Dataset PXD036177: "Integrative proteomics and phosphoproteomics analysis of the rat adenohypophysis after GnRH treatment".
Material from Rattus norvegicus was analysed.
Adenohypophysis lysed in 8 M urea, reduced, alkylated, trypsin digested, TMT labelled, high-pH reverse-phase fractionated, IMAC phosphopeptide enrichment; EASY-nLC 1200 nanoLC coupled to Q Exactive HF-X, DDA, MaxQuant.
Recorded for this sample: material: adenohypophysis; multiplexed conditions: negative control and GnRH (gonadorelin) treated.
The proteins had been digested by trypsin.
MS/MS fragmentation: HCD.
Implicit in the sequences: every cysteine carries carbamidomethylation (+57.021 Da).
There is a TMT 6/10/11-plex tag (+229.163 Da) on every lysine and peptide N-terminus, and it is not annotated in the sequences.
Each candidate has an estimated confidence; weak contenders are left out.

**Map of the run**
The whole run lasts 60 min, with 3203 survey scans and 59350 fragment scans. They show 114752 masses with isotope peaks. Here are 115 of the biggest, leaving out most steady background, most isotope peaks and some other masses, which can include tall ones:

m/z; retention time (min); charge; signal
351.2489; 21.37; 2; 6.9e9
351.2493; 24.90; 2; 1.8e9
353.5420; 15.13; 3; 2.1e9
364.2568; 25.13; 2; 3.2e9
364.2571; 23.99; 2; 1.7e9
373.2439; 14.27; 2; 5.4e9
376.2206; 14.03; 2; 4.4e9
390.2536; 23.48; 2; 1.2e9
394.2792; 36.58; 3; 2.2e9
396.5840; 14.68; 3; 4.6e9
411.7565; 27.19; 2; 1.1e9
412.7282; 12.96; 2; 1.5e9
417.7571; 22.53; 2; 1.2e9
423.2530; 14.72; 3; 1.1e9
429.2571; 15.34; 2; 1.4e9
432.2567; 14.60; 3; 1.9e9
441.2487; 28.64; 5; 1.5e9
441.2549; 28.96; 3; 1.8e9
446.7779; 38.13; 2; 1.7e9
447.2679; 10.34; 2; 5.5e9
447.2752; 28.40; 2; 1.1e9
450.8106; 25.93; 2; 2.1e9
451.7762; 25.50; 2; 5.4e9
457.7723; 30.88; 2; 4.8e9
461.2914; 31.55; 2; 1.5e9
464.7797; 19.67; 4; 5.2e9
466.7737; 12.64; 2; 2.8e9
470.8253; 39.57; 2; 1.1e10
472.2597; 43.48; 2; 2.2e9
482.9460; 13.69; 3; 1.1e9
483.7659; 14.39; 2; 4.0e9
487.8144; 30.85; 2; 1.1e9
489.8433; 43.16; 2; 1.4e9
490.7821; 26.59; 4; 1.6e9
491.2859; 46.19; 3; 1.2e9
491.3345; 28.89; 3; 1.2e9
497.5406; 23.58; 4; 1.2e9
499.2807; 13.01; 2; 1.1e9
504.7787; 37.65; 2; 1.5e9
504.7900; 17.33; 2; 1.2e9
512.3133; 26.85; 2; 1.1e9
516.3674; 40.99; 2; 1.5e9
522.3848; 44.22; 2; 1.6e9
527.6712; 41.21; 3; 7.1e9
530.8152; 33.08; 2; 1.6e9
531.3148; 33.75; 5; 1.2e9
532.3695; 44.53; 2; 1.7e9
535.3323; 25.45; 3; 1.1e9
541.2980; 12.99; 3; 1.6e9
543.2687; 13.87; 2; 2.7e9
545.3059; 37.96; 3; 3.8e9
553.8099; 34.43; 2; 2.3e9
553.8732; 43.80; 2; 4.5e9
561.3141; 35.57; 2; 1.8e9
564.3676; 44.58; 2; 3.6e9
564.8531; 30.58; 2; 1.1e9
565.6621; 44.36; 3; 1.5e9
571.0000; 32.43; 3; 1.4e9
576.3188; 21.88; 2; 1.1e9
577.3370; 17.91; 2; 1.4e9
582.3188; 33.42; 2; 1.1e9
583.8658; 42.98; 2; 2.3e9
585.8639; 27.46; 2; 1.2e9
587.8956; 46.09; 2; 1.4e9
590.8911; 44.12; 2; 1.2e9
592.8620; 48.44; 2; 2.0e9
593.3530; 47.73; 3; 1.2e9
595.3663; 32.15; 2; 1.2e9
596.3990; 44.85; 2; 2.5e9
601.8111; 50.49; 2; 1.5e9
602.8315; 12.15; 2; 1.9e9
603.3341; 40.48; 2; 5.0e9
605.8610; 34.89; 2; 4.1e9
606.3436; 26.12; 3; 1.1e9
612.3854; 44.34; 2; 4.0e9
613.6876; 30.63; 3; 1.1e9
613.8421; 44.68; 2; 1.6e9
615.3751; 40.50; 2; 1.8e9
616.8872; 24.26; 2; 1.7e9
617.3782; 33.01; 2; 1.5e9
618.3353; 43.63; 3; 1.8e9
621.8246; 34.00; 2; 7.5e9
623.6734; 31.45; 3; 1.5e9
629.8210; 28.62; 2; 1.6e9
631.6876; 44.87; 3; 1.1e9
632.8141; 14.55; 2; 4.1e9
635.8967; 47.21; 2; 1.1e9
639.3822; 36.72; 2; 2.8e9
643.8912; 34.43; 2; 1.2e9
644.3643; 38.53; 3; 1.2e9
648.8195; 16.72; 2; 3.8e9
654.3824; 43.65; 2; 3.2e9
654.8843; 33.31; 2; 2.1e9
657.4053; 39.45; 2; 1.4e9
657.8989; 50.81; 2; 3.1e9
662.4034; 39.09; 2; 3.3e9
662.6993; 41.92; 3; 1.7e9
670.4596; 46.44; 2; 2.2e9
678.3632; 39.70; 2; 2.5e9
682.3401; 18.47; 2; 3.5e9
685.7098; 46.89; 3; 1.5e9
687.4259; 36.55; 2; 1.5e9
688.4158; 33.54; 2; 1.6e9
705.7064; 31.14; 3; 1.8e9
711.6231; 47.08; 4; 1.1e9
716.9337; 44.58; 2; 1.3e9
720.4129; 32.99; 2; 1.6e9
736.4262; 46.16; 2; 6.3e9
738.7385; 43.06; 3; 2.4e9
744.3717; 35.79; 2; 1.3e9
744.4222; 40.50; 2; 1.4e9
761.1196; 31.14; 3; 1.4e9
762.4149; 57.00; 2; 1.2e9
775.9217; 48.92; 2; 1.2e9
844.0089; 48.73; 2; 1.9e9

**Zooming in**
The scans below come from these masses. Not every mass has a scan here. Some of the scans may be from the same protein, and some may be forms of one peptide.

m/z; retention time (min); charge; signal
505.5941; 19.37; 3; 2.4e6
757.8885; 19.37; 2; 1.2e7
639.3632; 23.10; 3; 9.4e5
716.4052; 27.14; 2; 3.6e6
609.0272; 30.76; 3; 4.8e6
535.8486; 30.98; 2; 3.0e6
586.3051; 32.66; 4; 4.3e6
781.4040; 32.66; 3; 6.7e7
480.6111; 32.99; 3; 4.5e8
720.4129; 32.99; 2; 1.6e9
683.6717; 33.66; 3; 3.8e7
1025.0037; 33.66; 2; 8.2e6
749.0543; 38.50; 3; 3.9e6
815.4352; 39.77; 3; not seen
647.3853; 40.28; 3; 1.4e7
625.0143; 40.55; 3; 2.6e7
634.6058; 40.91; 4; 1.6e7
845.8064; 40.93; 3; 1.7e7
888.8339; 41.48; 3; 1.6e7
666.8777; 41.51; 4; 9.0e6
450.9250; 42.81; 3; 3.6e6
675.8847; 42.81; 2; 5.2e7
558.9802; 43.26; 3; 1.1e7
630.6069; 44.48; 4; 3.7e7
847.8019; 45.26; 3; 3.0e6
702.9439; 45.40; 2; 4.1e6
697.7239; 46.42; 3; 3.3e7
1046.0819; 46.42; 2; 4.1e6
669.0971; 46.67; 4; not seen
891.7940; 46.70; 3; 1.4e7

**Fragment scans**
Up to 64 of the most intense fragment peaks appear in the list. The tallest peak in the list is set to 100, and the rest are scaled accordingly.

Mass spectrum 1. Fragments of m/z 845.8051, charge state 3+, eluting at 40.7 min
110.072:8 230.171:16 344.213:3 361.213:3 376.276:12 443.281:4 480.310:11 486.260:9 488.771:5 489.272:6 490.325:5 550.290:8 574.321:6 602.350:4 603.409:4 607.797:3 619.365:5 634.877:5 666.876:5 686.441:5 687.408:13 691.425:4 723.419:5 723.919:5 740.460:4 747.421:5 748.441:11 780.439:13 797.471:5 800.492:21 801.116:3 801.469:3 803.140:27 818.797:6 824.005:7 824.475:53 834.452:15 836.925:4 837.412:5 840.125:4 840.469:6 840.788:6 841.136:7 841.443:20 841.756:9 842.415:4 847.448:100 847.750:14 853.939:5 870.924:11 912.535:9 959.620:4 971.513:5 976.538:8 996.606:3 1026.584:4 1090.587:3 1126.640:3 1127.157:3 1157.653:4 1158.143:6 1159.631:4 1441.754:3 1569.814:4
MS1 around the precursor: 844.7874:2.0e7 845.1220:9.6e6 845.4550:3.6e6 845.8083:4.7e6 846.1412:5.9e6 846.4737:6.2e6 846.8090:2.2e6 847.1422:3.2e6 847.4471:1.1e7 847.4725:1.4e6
Ions assigned: cleaved tag = 230.171; b1 = 361.213; y1 = 376.276; b4++ = 480.310; y6++ = 488.771; b2 = 489.272; y2 = 490.325; b3 = 602.350; y3 = 603.409; b7++ = 666.876; y4-CH4SO = 686.441; b8++ = 723.419; b8++ M+1 = 723.919; b9++ = 780.439; parent-CH4SO+++ = 824.475; parent-NH3+++ = 840.125; y6-CH4SO = 912.535; b4 = 959.620; y6 = 976.538; y7-CH4SO = 1026.584; y7 = 1090.587
Top candidate: MQLKPM[+15.9949]EINPEM[+15.9949]LNK (confidence 99%)
Source protein: Ubiquitin carboxyl-terminal hydrolase isozyme L1 (Uchl1, Q00981)

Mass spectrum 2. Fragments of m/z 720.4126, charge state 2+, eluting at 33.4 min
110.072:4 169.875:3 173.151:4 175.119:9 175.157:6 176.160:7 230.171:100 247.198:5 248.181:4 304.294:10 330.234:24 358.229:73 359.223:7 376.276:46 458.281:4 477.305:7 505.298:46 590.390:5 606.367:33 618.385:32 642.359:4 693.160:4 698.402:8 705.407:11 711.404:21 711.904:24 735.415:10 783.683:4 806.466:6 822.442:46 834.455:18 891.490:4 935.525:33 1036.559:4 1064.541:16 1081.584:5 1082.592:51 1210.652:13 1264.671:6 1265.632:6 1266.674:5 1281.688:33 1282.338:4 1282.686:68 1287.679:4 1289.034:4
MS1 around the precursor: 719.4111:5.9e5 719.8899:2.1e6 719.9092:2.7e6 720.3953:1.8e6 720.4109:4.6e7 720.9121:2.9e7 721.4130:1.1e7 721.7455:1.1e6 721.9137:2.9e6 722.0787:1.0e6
Ions assigned: cleaved tag = 230.171; a1 = 330.234; b1 = 358.229; y1 = 376.276; a2 = 477.305; b2 = 505.298; a3 = 590.390; y3 = 606.367; b3 = 618.385; b4 = 705.407; parent-H2O++ = 711.404; parent-NH3++ = 711.904; y4 = 735.415; a5 = 806.466; y5 = 822.442; b5 = 834.455; y6 = 935.525; b7 = 1064.541; y7 = 1082.592
Top candidate: QFLSETEK (confidence 99%)
Source protein: Ubiquitin carboxyl-terminal hydrolase isozyme L1 (Uchl1, Q00981)

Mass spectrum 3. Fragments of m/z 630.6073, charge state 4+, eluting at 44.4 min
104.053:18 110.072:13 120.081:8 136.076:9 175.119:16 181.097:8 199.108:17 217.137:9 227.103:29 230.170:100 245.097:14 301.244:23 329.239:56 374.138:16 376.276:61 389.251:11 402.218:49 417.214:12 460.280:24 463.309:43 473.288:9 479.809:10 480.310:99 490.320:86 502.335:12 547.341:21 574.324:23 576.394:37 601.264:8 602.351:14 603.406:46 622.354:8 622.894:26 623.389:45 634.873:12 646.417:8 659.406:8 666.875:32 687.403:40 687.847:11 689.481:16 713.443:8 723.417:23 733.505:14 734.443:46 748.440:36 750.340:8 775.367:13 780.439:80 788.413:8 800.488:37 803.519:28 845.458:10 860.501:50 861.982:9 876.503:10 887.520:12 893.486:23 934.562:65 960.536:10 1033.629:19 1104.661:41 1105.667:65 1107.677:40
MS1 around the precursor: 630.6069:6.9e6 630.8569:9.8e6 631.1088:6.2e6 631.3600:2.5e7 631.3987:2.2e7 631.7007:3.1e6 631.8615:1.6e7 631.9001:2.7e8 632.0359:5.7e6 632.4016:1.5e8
Relative to scan 1, this peptide measures about 15.99 Da lighter. Recurring here: that scan's b3, b4++, b7++, b8++, b9++, y1, y2 and y3. Moved by the same mass: that scan's y6 to 960.536.
Ions assigned: imm M = 104.053; cleaved tag = 230.170; internal PM[+15.9949]E = 374.138; y1 = 376.276; y2-NH3 = 473.288; b4++ = 480.310; y2 = 490.320; internal PM[+15.9949]EIN = 601.264; b3 = 602.351; y3 = 603.406; b7++ = 666.875; b8++ = 723.417; y4 = 734.443; b9++ = 780.439; b11++ = 893.486; y6 = 960.536
Top candidate: MQLKPM[+15.9949]EINPEMLNK (confidence 95%); else M[+15.9949]QLKPMEINPEMLNK (confidence 5%)
Positional isomers that this scan does not fully resolve.
Source protein: Ubiquitin carboxyl-terminal hydrolase isozyme L1 (Uchl1, Q00981)

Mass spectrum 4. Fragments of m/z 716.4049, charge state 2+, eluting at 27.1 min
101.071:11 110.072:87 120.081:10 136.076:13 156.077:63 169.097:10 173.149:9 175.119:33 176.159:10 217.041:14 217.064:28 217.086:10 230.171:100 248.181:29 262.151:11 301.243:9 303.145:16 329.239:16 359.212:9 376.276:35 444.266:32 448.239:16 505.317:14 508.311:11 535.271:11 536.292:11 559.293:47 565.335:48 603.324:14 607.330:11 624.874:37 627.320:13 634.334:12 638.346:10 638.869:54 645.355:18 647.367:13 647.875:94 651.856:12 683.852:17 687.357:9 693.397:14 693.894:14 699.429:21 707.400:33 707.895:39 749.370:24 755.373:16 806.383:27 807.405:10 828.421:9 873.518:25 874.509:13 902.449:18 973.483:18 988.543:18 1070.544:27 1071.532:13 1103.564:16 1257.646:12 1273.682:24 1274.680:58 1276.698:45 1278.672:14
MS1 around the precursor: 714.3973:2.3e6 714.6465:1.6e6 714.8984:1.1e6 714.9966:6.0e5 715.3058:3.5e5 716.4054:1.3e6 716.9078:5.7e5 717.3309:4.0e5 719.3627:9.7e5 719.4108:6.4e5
Ions assigned: imm H = 110.072; imm F = 120.081; y1 = 156.077; cleaved tag = 230.171; a1 = 301.243; y2 = 303.145; b1 = 329.239; b2 = 444.266; b5++ = 508.311; b3 = 559.293; b6++ = 565.335; b7++ = 638.869; parent-H2O++ = 707.400; parent-NH3++ = 707.895; y5 = 873.518; y6 = 988.543; y7 = 1103.564
Top candidate: VDDKVNFH (confidence 98%)
Source protein: Ubiquitin carboxyl-terminal hydrolase isozyme L1 (Uchl1, Q00981)

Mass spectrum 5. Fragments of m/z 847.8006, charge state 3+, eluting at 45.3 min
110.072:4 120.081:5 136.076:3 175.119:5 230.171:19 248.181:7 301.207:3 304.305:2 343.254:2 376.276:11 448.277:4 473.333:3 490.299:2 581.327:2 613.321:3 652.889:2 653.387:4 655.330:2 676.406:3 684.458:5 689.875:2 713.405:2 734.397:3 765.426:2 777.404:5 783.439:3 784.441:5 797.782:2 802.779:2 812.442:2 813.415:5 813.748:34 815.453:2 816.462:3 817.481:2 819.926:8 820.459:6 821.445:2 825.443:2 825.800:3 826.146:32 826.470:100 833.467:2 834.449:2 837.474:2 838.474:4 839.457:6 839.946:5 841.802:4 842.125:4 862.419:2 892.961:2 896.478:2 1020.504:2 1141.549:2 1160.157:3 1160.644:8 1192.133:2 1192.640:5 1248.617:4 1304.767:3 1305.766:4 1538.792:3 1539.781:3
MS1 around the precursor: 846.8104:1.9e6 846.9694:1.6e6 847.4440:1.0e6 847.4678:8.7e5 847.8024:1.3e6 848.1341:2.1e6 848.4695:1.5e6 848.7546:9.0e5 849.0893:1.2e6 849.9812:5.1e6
Ions assigned: cleaved tag = 230.171; y1 = 376.276; y8-CH4SO++ = 581.327; y8++ = 613.321; b10-NH3++ = 812.442; parent-CH4SO+++ = 826.470; parent-H2O+++ = 841.802; parent-NH3+++ = 842.125; b11++ = 896.478
Top candidate: MQLKPMEINPEM[+15.9949]LNK, carrying a sodium ion in place of a proton (+21.982 Da) at an undetermined site (confidence 15%); else PEMQPAANKQNFSYTK (confidence 10%)
More than one sequence is compatible with the scan.
Source protein: Ubiquitin carboxyl-terminal hydrolase isozyme L1 (Uchl1, Q00981), if the peptide is right

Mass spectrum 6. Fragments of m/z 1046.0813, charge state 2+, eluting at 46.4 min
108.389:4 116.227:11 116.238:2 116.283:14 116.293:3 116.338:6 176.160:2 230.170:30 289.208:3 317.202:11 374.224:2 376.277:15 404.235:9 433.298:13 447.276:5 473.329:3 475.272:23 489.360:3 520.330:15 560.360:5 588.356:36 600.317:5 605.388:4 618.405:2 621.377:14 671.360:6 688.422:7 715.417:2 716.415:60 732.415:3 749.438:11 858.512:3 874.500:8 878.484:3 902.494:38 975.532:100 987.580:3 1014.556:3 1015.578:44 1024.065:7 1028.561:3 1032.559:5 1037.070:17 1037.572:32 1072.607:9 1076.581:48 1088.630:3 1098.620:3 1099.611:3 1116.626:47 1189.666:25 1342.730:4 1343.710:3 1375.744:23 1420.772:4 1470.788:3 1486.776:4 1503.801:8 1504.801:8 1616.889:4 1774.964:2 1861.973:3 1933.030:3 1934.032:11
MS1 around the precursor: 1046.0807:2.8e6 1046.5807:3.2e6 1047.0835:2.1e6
Ions assigned: cleaved tag = 230.170; a1 = 289.208; b1 = 317.202; y1 = 376.277; b2 = 404.235; y2 = 433.298; a3 = 447.276; b3 = 475.272; y3 = 520.330; a4 = 560.360; b4 = 588.356; y4 = 621.377; a5 = 688.422; b5 = 716.415; y5-NH3 = 732.415; y5 = 749.438; a6 = 874.500; y6 = 878.484; b6 = 902.494; y7 = 975.532; a7 = 987.580; b7 = 1015.578; parent-H2O++ = 1037.070; parent-NH3++ = 1037.572; y8 = 1076.581; a8 = 1088.630; b8-H2O = 1098.620; b8-NH3 = 1099.611; b8 = 1116.626; y9 = 1189.666; b10 = 1342.730; y10 = 1375.744; b11 = 1470.788; y11-NH3 = 1486.776; y11 = 1503.801; y11 M+1 = 1504.801; y12 = 1616.889; y14 = 1774.964
Top candidate: SSALQWLTPEQTSGK (confidence 99%)
Source protein: Leukotriene A-4 hydrolase (Lta4h, P30349)

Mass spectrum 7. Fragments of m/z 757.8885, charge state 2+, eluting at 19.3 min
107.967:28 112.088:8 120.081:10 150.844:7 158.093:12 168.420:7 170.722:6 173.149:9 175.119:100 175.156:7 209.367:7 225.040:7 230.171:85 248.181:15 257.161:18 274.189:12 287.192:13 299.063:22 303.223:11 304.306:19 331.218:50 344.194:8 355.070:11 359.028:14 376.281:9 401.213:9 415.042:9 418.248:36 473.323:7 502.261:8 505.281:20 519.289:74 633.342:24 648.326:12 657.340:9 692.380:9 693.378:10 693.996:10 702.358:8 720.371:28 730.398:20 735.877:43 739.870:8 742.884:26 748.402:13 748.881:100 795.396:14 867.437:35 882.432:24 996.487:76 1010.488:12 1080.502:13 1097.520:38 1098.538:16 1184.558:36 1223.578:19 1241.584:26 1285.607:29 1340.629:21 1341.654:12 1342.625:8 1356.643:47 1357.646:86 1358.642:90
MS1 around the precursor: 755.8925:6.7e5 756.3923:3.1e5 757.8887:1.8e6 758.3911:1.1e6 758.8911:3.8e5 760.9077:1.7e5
Ions assigned: imm R-NH3 = 112.088; imm F = 120.081; y1-NH3 = 158.093; y1 = 175.119; cleaved tag = 230.171; y2-NH3 = 257.161; y2 = 274.189; a1 = 303.223; b1 = 331.218; y3-NH3 = 344.194; y4-NH3 = 401.213; b2 = 418.248; y5-NH3 = 502.261; b3 = 505.281; y5 = 519.289; b4 = 633.342; y6 = 648.326; a5 = 692.380; b5-H2O = 702.358; b5 = 720.371; parent-H2O++ = 748.881; y7 = 795.396; b6 = 867.437; y8 = 882.432; b7 = 996.487; y9 = 1010.488; b8-NH3 = 1080.502; b8 = 1097.520; y11 = 1184.558; b10-H2O = 1223.578; b10 = 1241.584; b11 = 1340.629
Top candidate: TSSQSFETGSVR (confidence 99%)
Source protein: Peptide-N(4)-(N-acetyl-beta-glucosaminyl)asparagine amidase (Ngly1, Q5XI55)

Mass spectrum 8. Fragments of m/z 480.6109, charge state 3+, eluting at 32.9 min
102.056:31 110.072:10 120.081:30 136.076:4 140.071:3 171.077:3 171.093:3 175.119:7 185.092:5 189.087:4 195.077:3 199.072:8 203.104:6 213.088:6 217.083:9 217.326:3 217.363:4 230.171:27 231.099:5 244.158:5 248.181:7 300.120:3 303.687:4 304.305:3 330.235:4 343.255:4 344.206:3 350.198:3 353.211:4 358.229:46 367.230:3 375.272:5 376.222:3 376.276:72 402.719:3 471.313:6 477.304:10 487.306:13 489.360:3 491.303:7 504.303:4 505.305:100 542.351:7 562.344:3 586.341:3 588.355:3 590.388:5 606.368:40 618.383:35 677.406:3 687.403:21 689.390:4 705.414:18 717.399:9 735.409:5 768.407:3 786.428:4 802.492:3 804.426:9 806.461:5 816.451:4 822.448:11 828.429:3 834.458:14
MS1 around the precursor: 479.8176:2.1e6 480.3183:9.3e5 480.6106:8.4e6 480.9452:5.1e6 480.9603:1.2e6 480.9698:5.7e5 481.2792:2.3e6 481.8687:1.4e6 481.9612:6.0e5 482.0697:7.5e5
The same neutral mass as scan 2, at another charge and at about the same time. The peaks in common include scan 2's b1, b3, b4, b5, y1, y3, y4 and y5.
Ions assigned: imm E = 102.056; imm F = 120.081; internal SE-CO = 189.087; internal SE-H2O = 199.072; internal ET-CO = 203.104; internal ET-H2O = 213.088; internal SE = 217.083; cleaved tag = 230.171; internal ET = 231.099; y2-H2O++ = 244.158; y3++ = 303.687; a1 = 330.235; b1 = 358.229; y1 = 376.276; y5-H2O++ = 402.719; a2 = 477.304; y2-H2O = 487.306; y3-H2O = 588.355; a3 = 590.388; y3 = 606.368; b3 = 618.383; b4-H2O = 687.403; b4 = 705.414; y4-H2O = 717.399; y4 = 735.409; y5-H2O = 804.426; a5 = 806.461; b5-H2O = 816.451; y5 = 822.448; b5 = 834.458
Top candidate: QFLSETEK (confidence 99%)
Source protein: Ubiquitin carboxyl-terminal hydrolase isozyme L1 (Uchl1, Q00981)

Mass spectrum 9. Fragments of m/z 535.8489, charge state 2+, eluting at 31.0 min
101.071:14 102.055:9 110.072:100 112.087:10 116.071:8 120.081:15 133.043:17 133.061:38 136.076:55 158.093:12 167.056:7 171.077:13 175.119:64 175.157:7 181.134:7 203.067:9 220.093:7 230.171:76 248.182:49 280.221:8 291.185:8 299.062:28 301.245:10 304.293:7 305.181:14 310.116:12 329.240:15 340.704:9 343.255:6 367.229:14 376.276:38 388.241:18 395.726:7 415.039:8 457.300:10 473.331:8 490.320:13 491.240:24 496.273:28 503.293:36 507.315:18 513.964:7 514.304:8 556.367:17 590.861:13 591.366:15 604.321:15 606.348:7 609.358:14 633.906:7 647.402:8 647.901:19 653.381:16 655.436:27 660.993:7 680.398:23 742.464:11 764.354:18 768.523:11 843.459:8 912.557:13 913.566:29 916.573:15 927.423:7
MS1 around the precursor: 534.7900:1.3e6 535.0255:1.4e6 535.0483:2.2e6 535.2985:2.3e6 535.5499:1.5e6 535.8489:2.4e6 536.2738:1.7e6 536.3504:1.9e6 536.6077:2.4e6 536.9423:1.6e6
Ions assigned: imm Q = 101.071; imm R-NH3 = 112.087; y1-NH3 = 158.093; y1 = 175.119; cleaved tag = 230.171; a1 = 301.245; b1 = 329.240; b2 = 457.300; b3 = 556.367; b4 = 655.436; y6 = 742.464; b5 = 768.523
Top candidate: VQVVLQR (confidence 98%)
Source protein: Capping protein regulator and myosin 1 linker 2 (Carmil2, A0A8I6AF10)

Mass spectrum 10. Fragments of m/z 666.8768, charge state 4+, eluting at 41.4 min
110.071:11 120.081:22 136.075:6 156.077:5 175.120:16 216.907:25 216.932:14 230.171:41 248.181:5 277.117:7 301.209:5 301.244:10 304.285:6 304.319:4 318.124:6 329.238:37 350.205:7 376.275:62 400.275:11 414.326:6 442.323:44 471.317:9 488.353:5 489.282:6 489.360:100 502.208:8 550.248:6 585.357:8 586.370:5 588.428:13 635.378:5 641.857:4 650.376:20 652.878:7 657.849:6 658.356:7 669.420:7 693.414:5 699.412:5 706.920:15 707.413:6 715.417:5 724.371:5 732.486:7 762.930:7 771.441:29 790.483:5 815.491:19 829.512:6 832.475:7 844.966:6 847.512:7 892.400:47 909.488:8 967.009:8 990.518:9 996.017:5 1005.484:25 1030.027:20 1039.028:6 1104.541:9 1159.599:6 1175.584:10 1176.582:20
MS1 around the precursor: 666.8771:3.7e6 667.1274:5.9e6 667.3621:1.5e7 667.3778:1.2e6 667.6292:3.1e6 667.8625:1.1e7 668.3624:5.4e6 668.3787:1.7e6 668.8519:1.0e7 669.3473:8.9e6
Ions assigned: imm F = 120.081; cleaved tag = 230.171; internal EF = 277.117; b1 = 301.209; y1 = 376.275; b2 = 400.275; b3 = 471.317; y2 = 489.360; b4 = 585.357; y3 = 588.428; b8-NH3++ = 641.857; b8++ = 650.376; b5 = 699.412; b9++ = 706.920; internal DKLE = 715.417; y5 = 732.486; b10-NH3++ = 762.930; b10++ = 771.441; y6-H2O = 829.512; b11++ = 844.966; y6 = 847.512; b12++ = 909.488; b13++ = 967.009; b15-H2O++ = 1030.027; b15++ = 1039.028
Top candidate: AVANNQDKLEFEDGSVLK (confidence 99%)
Source protein: Ubiquitin carboxyl-terminal hydrolase isozyme L1 (Uchl1, Q00981)

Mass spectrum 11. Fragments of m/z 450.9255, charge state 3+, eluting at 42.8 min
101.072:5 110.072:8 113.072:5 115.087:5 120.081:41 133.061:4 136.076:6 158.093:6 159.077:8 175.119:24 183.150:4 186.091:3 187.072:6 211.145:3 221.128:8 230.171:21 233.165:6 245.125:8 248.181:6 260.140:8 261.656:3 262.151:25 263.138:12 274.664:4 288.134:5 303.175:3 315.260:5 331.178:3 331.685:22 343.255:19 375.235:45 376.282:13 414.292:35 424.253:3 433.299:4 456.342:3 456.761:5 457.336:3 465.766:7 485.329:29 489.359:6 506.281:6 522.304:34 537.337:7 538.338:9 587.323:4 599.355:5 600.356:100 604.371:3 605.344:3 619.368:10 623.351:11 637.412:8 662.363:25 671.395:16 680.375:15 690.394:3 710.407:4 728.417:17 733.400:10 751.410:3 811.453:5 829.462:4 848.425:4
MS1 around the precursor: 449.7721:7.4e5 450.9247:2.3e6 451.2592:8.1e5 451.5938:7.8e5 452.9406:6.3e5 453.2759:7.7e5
Ions assigned: imm F = 120.081; y1-NH3 = 158.093; internal GT = 159.077; y1 = 175.119; internal AD = 187.072; cleaved tag = 230.171; y2-NH3 = 245.125; y4++ = 261.656; y2 = 262.151; y5-H2O++ = 303.175; a1 = 315.260; y6-H2O++ = 331.685; b1 = 343.255; y3 = 375.235; b2 = 414.292; a3 = 457.336; b3 = 485.329; y4 = 522.304; b4 = 600.356; y5-H2O = 605.344; y5 = 623.351; y6-H2O = 662.363; b5 = 671.395; y6 = 680.375; b6-H2O = 710.407; b6 = 728.417; y7-H2O = 733.400; y7 = 751.410; b7-H2O = 811.453; b7 = 829.462; y8-H2O = 848.425
Top candidate: LAADAGTFLSR (confidence 99%)
Source protein: Endophilin-B1 (Sh3glb1, Q6AYE2)

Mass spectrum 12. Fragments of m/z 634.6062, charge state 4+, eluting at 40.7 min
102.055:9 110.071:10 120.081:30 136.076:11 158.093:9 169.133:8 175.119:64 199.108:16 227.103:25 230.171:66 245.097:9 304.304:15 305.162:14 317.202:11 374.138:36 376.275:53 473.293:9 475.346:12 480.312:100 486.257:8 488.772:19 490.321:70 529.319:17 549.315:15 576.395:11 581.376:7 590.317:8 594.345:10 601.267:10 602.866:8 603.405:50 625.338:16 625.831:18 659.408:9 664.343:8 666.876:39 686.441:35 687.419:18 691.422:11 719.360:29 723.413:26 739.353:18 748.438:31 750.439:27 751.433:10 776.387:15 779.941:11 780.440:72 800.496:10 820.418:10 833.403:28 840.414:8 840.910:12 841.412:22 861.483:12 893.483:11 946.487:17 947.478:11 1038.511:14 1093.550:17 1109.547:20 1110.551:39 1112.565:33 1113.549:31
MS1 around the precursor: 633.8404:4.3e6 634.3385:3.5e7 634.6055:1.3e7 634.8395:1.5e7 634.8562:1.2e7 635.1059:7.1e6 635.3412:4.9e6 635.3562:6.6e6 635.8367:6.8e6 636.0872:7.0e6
The same neutral mass as scan 1, at another charge and at about the same time. Shared peaks include that scan's b4++, b7++, b8++, b9++, y1, y2, y3 and y6++.
Ions assigned: imm E = 102.055; cleaved tag = 230.171; internal PM[+15.9949]E = 374.138; y1 = 376.275; y2-NH3 = 473.293; b4++ = 480.312; y6++ = 488.772; y2 = 490.321; internal PM[+15.9949]EIN = 601.267; y3 = 603.405; b7++ = 666.876; y4-CH4SO = 686.441; b8++ = 723.413; y4 = 750.439; b9++ = 780.440; y5-H2O = 861.483; b11++ = 893.483
Top candidate: MQLKPM[+15.9949]EINPEM[+15.9949]LNK (confidence 90%); else M[+15.9949]QLKPMEINPEM[+15.9949]LNK (confidence 10%)
Positional isomers that this scan does not fully resolve.
Source protein: Ubiquitin carboxyl-terminal hydrolase isozyme L1 (Uchl1, Q00981)
Probably mixed in: SCIENIFR, charge 2, m/z 634.34; its peaks: y1 = 175.119; y4 = 549.315; b3 = 590.317; b4 = 719.360; b5 = 833.403; b6 = 946.487

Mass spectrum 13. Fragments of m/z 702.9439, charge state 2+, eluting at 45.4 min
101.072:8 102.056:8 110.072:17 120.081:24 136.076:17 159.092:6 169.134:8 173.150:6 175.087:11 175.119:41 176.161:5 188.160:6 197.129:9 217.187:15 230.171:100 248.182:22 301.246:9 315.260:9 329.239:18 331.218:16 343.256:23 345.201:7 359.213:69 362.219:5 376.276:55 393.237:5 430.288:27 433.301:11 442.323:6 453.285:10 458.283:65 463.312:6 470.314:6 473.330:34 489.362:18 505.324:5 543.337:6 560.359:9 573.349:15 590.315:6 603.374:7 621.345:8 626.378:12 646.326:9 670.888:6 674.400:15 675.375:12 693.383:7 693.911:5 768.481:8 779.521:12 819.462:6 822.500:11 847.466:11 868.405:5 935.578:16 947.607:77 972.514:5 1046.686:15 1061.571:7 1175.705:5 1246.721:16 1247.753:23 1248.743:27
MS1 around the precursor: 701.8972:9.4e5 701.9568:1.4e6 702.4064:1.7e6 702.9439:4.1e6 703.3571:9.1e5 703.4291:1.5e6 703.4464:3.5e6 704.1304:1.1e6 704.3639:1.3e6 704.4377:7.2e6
Ions assigned: imm E = 102.056; y1 = 175.119; cleaved tag = 230.171; a1 = 331.218; b1 = 359.213; a2 = 430.288; y4-NH3 = 453.285; b2 = 458.283; y4 = 470.314; b4 = 626.378; y7 = 779.521; b6 = 822.500; b7 = 935.578; y9 = 947.607; y10 = 1046.686
Top candidate: EVPAPVLPVVR (confidence 99%)
Source protein: Ubiquitin carboxyl-terminal hydrolase 39 (Usp39, A6IAA2)

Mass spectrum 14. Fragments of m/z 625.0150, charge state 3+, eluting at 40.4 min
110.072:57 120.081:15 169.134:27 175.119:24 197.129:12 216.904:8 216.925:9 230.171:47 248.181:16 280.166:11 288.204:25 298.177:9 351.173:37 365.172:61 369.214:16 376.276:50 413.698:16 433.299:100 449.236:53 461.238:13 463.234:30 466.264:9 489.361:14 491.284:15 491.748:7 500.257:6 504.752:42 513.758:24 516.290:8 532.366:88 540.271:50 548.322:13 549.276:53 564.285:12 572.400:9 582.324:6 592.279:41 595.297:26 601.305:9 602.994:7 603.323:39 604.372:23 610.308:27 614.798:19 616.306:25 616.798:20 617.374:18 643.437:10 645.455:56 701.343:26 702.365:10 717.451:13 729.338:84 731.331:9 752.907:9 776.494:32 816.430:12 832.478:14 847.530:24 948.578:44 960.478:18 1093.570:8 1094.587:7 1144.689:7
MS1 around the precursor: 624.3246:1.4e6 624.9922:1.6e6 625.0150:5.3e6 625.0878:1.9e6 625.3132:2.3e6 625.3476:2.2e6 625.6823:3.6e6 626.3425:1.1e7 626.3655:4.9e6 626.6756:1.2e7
Ions assigned: imm H = 110.072; internal PV-CO = 169.134; internal PV = 197.129; cleaved tag = 230.171; internal PVT-H2O = 280.166; internal PVT = 298.177; b4++ = 365.172; internal PVTA = 369.214; y1 = 376.276; b5++ = 413.698; y2 = 433.299; b2 = 461.238; b6++ = 463.234; internal PVTAM = 500.257; b7-H2O++ = 504.752; b7++ = 513.758; y3 = 532.366; b8-H2O++ = 540.271; b8++ = 549.276; a3 = 564.285; b3 = 592.279; b9++ = 614.798; y4 = 645.455; a4 = 701.343; b4 = 729.338; y5 = 776.494; y6 = 847.530; y7 = 948.578; y9 = 1144.689
Top candidate: ACMHPVTAMLVGK (confidence 99%)
Source protein: Leukotriene A-4 hydrolase (Lta4h, P30349)

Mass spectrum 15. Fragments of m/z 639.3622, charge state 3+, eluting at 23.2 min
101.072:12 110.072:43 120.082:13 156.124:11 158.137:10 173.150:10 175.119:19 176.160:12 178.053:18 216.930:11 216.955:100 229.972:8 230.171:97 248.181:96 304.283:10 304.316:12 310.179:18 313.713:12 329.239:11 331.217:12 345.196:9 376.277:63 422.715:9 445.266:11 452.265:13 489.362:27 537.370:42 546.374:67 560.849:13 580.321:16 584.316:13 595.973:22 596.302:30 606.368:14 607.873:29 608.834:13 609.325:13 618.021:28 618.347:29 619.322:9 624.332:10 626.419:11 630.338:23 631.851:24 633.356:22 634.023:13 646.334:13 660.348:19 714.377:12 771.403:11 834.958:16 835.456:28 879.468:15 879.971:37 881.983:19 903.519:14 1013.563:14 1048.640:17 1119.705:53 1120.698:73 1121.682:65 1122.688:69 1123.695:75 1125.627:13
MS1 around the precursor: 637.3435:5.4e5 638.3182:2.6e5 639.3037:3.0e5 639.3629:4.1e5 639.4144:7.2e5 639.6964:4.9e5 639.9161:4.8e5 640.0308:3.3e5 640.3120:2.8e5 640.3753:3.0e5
Ions assigned: -
Top candidate: unidentified

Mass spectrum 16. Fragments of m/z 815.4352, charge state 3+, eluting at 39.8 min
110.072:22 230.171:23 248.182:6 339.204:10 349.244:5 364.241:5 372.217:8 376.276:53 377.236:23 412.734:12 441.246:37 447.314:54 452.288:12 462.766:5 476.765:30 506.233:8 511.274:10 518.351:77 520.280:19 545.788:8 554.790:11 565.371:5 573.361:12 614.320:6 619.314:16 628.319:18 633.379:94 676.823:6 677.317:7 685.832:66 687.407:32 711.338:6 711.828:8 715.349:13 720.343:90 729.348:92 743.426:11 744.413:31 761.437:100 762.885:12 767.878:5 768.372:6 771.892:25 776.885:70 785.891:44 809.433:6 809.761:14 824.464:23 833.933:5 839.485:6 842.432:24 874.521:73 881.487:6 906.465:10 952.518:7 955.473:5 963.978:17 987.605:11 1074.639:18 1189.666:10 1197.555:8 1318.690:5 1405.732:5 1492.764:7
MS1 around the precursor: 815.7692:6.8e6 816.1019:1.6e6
Ions assigned: imm H = 110.072; cleaved tag = 230.171; a1 = 349.244; y5-H2O++ = 372.217; y1 = 376.276; b1 = 377.236; b5++ = 412.734; b6++ = 441.246; y2 = 447.314; b7++ = 476.765; b8-H2O++ = 511.274; y3 = 518.351; b8++ = 520.280; b9-H2O++ = 554.790; b3 = 573.361; b10-H2O++ = 619.314; b10++ = 628.319; y4 = 633.379; b11-H2O++ = 676.823; b11-NH3++ = 677.317; b11++ = 685.832; b4 = 687.407; b12-H2O++ = 720.343; b12++ = 729.348; y5-H2O = 743.426; y5-NH3 = 744.413; y5 = 761.437; b13-H2O++ = 776.885; b13++ = 785.891; parent-H2O+++ = 809.433; parent-NH3+++ = 809.761; b5 = 824.464; b14++ = 842.432; y6 = 874.521; b6 = 881.487; b15++ = 906.465; b7 = 952.518; b16++ = 963.978; y7 = 987.605; y8 = 1074.639; y9 = 1189.666; y11 = 1405.732; y12 = 1492.764
Top candidate: FPVNHGASSEDSLLQDAAK (confidence 99%)
Source protein: Ubiquitin carboxyl-terminal hydrolase isozyme L1 (Uchl1, Q00981)

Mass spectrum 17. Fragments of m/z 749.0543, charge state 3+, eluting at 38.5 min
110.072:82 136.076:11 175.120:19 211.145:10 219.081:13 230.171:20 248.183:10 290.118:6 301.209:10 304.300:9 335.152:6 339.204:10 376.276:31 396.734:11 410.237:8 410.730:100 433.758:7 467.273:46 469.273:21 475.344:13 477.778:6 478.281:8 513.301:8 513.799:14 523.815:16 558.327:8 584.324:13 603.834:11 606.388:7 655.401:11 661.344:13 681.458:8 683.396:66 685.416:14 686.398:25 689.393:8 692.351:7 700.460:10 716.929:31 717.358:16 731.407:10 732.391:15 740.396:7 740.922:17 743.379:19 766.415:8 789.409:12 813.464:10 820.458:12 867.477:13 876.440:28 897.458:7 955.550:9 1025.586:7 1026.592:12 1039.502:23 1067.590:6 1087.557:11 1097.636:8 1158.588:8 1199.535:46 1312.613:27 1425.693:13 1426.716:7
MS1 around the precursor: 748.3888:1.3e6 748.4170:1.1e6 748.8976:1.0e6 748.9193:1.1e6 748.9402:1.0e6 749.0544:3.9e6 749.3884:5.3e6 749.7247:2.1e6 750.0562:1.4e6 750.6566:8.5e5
Ions assigned: imm H = 110.072; imm Y = 136.076; y1 = 175.120; cleaved tag = 230.171; b1 = 301.209; y2 = 335.152; b6++ = 410.730; b7++ = 467.273; b8++ = 523.815; b4 = 584.324; b9++ = 603.834; a5 = 655.401; y6 = 661.344; b5 = 683.396; parent-NH3+++ = 743.379; y7 = 789.409; b6 = 820.458; y8 = 876.440; b15-H2O++ = 897.458; y9 = 1039.502; y10 = 1199.535; y11 = 1312.613; y12 = 1425.693
Top candidate: APEGVHLICYSQGGLVCR (confidence 99%)
Source protein: Lysosomal thioesterase PPT2 (Ppt2, O70489)

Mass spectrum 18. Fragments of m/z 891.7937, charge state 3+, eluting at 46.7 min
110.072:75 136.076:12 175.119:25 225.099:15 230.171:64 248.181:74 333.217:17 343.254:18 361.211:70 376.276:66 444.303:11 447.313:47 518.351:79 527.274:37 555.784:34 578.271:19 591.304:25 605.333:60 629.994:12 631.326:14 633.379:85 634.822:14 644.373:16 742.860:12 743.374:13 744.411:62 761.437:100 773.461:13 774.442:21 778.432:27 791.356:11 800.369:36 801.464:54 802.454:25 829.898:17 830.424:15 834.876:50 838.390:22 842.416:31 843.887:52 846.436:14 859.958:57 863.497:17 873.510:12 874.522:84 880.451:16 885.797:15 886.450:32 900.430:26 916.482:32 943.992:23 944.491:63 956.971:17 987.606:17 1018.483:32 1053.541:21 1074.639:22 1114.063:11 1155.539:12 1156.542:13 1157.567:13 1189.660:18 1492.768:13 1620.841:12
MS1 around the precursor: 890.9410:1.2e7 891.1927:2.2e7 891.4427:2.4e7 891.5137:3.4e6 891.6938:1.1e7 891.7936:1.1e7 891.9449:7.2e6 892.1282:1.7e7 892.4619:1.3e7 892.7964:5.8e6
Compared with scan 16, the neutral mass is about 229.08 Da heavier. Shared peaks include scan 16's y3, y4, y5, y6, y7, y8, y9 and y12. Moved by the same mass, divided by the ion's charge: scan 16's b4 to 916.482 (b6 here), b5 to 1053.541 (b7 here), b5++ to 527.274 (b7++ here), b6++ to 555.784 (b8++ here), b7++ to 591.304 (b9++ here).
Ions assigned: imm H = 110.072; cleaved tag = 230.171; a1 = 333.217; b1 = 361.211; y1 = 376.276; y2 = 447.313; y3 = 518.351; b7++ = 527.274; b8++ = 555.784; b9++ = 591.304; b3 = 605.333; y4 = 633.379; b10++ = 634.822; b12++ = 742.860; y5-NH3 = 744.411; y5 = 761.437; b13++ = 800.369; b14-H2O++ = 834.876; b14++ = 843.887; y6 = 874.522; parent-H2O+++ = 885.797; b15++ = 900.430; b6 = 916.482; b16++ = 956.971; y7 = 987.606; b7 = 1053.541; y8 = 1074.639; y9 = 1189.660; y12 = 1492.768; y14 = 1620.841
Top candidate: MPFPVN[+0.9840]HGASSEDSLLQDAAK (confidence 99%)
Source protein: Ubiquitin carboxyl-terminal hydrolase isozyme L1 (Uchl1, Q00981)

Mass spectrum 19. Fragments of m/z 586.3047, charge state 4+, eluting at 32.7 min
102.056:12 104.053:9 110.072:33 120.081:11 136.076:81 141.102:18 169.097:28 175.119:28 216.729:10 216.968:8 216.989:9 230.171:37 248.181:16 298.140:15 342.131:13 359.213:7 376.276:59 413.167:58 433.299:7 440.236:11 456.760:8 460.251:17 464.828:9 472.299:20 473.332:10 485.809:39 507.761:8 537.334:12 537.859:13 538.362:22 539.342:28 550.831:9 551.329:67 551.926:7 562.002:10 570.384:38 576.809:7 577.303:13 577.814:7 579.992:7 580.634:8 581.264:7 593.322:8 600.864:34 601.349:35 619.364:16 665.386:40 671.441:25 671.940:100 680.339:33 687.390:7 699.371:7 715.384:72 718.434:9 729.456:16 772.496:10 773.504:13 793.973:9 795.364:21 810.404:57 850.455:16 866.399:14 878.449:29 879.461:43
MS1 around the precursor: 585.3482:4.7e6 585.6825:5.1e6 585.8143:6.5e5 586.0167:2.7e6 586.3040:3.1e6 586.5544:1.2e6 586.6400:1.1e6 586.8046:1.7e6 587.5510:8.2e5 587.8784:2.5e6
Ions assigned: imm E = 102.056; imm M = 104.053; imm Y = 136.076; y1 = 175.119; cleaved tag = 230.171; y4 = 460.251; b6++ = 485.809; b7++ = 551.329; b8++ = 600.864; b9++ = 665.386; y6 = 680.339; y7 = 795.364; y8 = 866.399
Top candidate: SKPGAAMVEM[+15.9949]ADGYAVDR (confidence 99%)
Source protein: Heterogeneous nuclear ribonucleoprotein L (Hnrnpl, F1LQ48)

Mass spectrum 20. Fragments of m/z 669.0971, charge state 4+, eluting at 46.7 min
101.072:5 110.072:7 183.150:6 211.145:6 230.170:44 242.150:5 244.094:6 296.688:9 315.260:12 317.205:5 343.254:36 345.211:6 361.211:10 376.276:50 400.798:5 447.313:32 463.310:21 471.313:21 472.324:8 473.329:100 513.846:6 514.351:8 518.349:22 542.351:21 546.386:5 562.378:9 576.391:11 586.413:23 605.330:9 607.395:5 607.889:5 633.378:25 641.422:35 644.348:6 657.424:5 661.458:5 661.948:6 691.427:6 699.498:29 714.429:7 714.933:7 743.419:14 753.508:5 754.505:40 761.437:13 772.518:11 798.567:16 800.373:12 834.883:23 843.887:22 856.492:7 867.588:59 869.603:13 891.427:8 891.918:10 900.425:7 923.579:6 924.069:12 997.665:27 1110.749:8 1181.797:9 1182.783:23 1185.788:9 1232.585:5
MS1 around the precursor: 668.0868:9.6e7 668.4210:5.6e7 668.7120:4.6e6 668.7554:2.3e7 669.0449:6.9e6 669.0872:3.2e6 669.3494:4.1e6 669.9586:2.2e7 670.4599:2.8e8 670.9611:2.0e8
Same neutral mass as scan 18, at another charge and at about the same time. Recurring here: that scan's b13++, b14++, b15++, y1, y2, y3, y4 and y5.
Ions assigned: imm Q = 101.072; imm H = 110.072; cleaved tag = 230.170; b1 = 361.211; y1 = 376.276; y2 = 447.313; y3 = 518.349; b3 = 605.330; y4 = 633.378; y5-H2O = 743.419; y5 = 761.437; b13++ = 800.373; b14-H2O++ = 834.883; b14++ = 843.887; b15-H2O++ = 891.427; b15-NH3++ = 891.918; b15++ = 900.425
Top candidate: MPFPVN[+0.9840]HGASSEDSLLQDAAK (confidence 90%)
Source protein: Ubiquitin carboxyl-terminal hydrolase isozyme L1 (Uchl1, Q00981)

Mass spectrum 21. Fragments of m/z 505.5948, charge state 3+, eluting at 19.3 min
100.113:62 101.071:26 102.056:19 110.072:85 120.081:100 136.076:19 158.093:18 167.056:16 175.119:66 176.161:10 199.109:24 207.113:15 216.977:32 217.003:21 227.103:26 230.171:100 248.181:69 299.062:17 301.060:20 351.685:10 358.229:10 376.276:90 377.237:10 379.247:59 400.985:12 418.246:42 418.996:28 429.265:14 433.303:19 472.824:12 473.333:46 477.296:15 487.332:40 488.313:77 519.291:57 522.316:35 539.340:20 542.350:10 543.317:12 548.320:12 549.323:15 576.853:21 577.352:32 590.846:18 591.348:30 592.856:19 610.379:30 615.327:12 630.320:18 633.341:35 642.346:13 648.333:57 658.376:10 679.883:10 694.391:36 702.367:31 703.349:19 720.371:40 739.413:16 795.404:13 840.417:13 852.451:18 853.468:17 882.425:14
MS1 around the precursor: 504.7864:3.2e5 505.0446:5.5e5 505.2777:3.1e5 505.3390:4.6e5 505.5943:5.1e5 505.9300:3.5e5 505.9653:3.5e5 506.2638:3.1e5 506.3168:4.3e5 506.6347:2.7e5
Same neutral mass as scan 7, at another charge and at about the same time. Recurring here: scan 7's b2, b4, b5, y1, y5, y6, y7 and y8.
Ions assigned: imm Q = 101.071; imm E = 102.056; imm F = 120.081; y1-NH3 = 158.093; y1 = 175.119; cleaved tag = 230.171; b2 = 418.246; a3 = 477.296; y5 = 519.291; b4-H2O = 615.327; y6-H2O = 630.320; b4 = 633.341; y6 = 648.333; b5-H2O = 702.367; b5-NH3 = 703.349; b5 = 720.371; y7 = 795.404; y8 = 882.425
Top candidate: TSSQSFETGSVR (confidence 99%)
Source protein: Peptide-N(4)-(N-acetyl-beta-glucosaminyl)asparagine amidase (Ngly1, Q5XI55)

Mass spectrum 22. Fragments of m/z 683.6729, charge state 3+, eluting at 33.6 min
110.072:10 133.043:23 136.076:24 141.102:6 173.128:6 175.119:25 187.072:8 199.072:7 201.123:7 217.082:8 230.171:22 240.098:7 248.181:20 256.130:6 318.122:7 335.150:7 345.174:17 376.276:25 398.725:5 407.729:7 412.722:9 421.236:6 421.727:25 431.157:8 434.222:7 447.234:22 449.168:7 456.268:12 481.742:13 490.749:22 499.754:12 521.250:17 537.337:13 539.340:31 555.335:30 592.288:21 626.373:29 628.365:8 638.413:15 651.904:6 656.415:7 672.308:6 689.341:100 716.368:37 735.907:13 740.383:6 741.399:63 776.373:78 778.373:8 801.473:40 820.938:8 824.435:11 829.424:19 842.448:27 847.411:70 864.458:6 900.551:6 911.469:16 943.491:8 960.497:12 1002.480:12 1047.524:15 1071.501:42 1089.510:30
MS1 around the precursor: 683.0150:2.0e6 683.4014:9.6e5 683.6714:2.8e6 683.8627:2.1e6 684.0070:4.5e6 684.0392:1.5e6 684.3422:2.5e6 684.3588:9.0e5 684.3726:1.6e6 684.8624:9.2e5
Ions assigned: imm C(cam) = 133.043; internal SL-CO = 173.128; y1 = 175.119; internal AD = 187.072; internal DT-H2O = 199.072; internal SL = 201.123; internal DT = 217.082; cleaved tag = 230.171; internal ASP = 256.130; y2-NH3 = 318.122; y2 = 335.150; y6++ = 345.174; y3 = 434.222; b2 = 456.268; y4 = 521.250; b3 = 555.335; y5 = 592.288; b4 = 626.373; y6-NH3 = 672.308; y6 = 689.341; b5 = 741.399; y7 = 776.373; b6-H2O = 824.435; b6 = 842.448; y8 = 847.411; y9 = 960.497; b7 = 1002.480; y10 = 1047.524; b8-H2O = 1071.501; b8 = 1089.510
Top candidate: PEVADTCSLASPASVCR (confidence 99%)
Source protein: Leukotriene A-4 hydrolase (Lta4h, P30349)

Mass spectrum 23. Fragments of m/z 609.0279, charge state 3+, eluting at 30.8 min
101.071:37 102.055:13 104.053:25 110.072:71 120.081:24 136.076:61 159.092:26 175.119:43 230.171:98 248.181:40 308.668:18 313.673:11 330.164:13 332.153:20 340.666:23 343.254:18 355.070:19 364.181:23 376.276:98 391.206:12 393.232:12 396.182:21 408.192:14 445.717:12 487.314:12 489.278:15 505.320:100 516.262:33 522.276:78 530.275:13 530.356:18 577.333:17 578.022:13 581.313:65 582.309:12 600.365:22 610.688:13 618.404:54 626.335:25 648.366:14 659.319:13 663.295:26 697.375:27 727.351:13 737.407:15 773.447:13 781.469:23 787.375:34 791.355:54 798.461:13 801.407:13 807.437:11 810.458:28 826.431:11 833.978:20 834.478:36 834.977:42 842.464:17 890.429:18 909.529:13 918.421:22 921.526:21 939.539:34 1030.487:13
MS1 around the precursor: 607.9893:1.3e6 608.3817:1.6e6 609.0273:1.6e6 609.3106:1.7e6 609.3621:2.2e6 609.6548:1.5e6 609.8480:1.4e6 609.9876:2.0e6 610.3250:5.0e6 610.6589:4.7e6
Ions assigned: -
Top candidate: no confident match

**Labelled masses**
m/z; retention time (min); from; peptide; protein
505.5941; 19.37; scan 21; TSSQSFETGSVR; Ngly1
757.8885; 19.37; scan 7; TSSQSFETGSVR; Ngly1
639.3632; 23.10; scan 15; not assigned; -
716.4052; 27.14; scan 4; VDDKVNFH; Uchl1
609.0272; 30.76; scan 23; not assigned; -
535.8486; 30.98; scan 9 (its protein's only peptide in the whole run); VQVVLQR; Carmil2 (rests on one peptide)
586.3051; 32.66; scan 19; SKPGAAMVEM[+15.9949]ADGYAVDR; Hnrnpl
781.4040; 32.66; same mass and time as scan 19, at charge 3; SKPGAAMVEM[+15.9949]ADGYAVDR; Hnrnpl
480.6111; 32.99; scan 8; QFLSETEK; Uchl1
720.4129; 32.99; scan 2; QFLSETEK; Uchl1
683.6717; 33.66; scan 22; PEVADTCSLASPASVCR; Lta4h
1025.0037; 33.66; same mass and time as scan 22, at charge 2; PEVADTCSLASPASVCR; Lta4h
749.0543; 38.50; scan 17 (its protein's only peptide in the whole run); APEGVHLICYSQGGLVCR; Ppt2 (rests on one peptide)
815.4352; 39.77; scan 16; FPVNHGASSEDSLLQDAAK; Uchl1
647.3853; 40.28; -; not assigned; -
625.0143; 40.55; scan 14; ACMHPVTAMLVGK; Lta4h
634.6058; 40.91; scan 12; MQLKPM[+15.9949]EINPEM[+15.9949]LNK (site uncertain); Uchl1
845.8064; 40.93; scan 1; MQLKPM[+15.9949]EINPEM[+15.9949]LNK; Uchl1
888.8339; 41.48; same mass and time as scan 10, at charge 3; AVANNQDKLEFEDGSVLK; Uchl1
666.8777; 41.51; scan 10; AVANNQDKLEFEDGSVLK; Uchl1
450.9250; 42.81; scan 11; LAADAGTFLSR; Sh3glb1
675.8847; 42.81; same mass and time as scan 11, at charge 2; LAADAGTFLSR; Sh3glb1
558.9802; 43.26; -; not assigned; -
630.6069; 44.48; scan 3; MQLKPM[+15.9949]EINPEMLNK (site uncertain); Uchl1
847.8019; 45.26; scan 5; MQLKPMEINPEM[+15.9949]LNK plus a sodium ion in place of a proton (+21.982 Da), site not determined (only a guess); Uchl1, if the peptide is right
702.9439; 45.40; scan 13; EVPAPVLPVVR; Usp39
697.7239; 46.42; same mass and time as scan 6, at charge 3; SSALQWLTPEQTSGK; Lta4h
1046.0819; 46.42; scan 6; SSALQWLTPEQTSGK; Lta4h
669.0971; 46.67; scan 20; MPFPVN[+0.9840]HGASSEDSLLQDAAK; Uchl1
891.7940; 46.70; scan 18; MPFPVN[+0.9840]HGASSEDSLLQDAAK; Uchl1

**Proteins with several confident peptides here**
- Scans 1, 2, 3, 4, 8, 10, 12, 16, 18 and 20: 6 peptides of Ubiquitin carboxyl-terminal hydrolase isozyme L1 (Uchl1, Q00981). These scans cover residues 1-15, 98-123, 154-161 and 179-199 of its 223 residues. Scan 5 may belong here too.
- Scans 6, 14 and 22: 3 peptides of Leukotriene A-4 hydrolase (Lta4h, P30349). These scans cover residues 2-18, 113-127 and 594-606 of its 611 residues.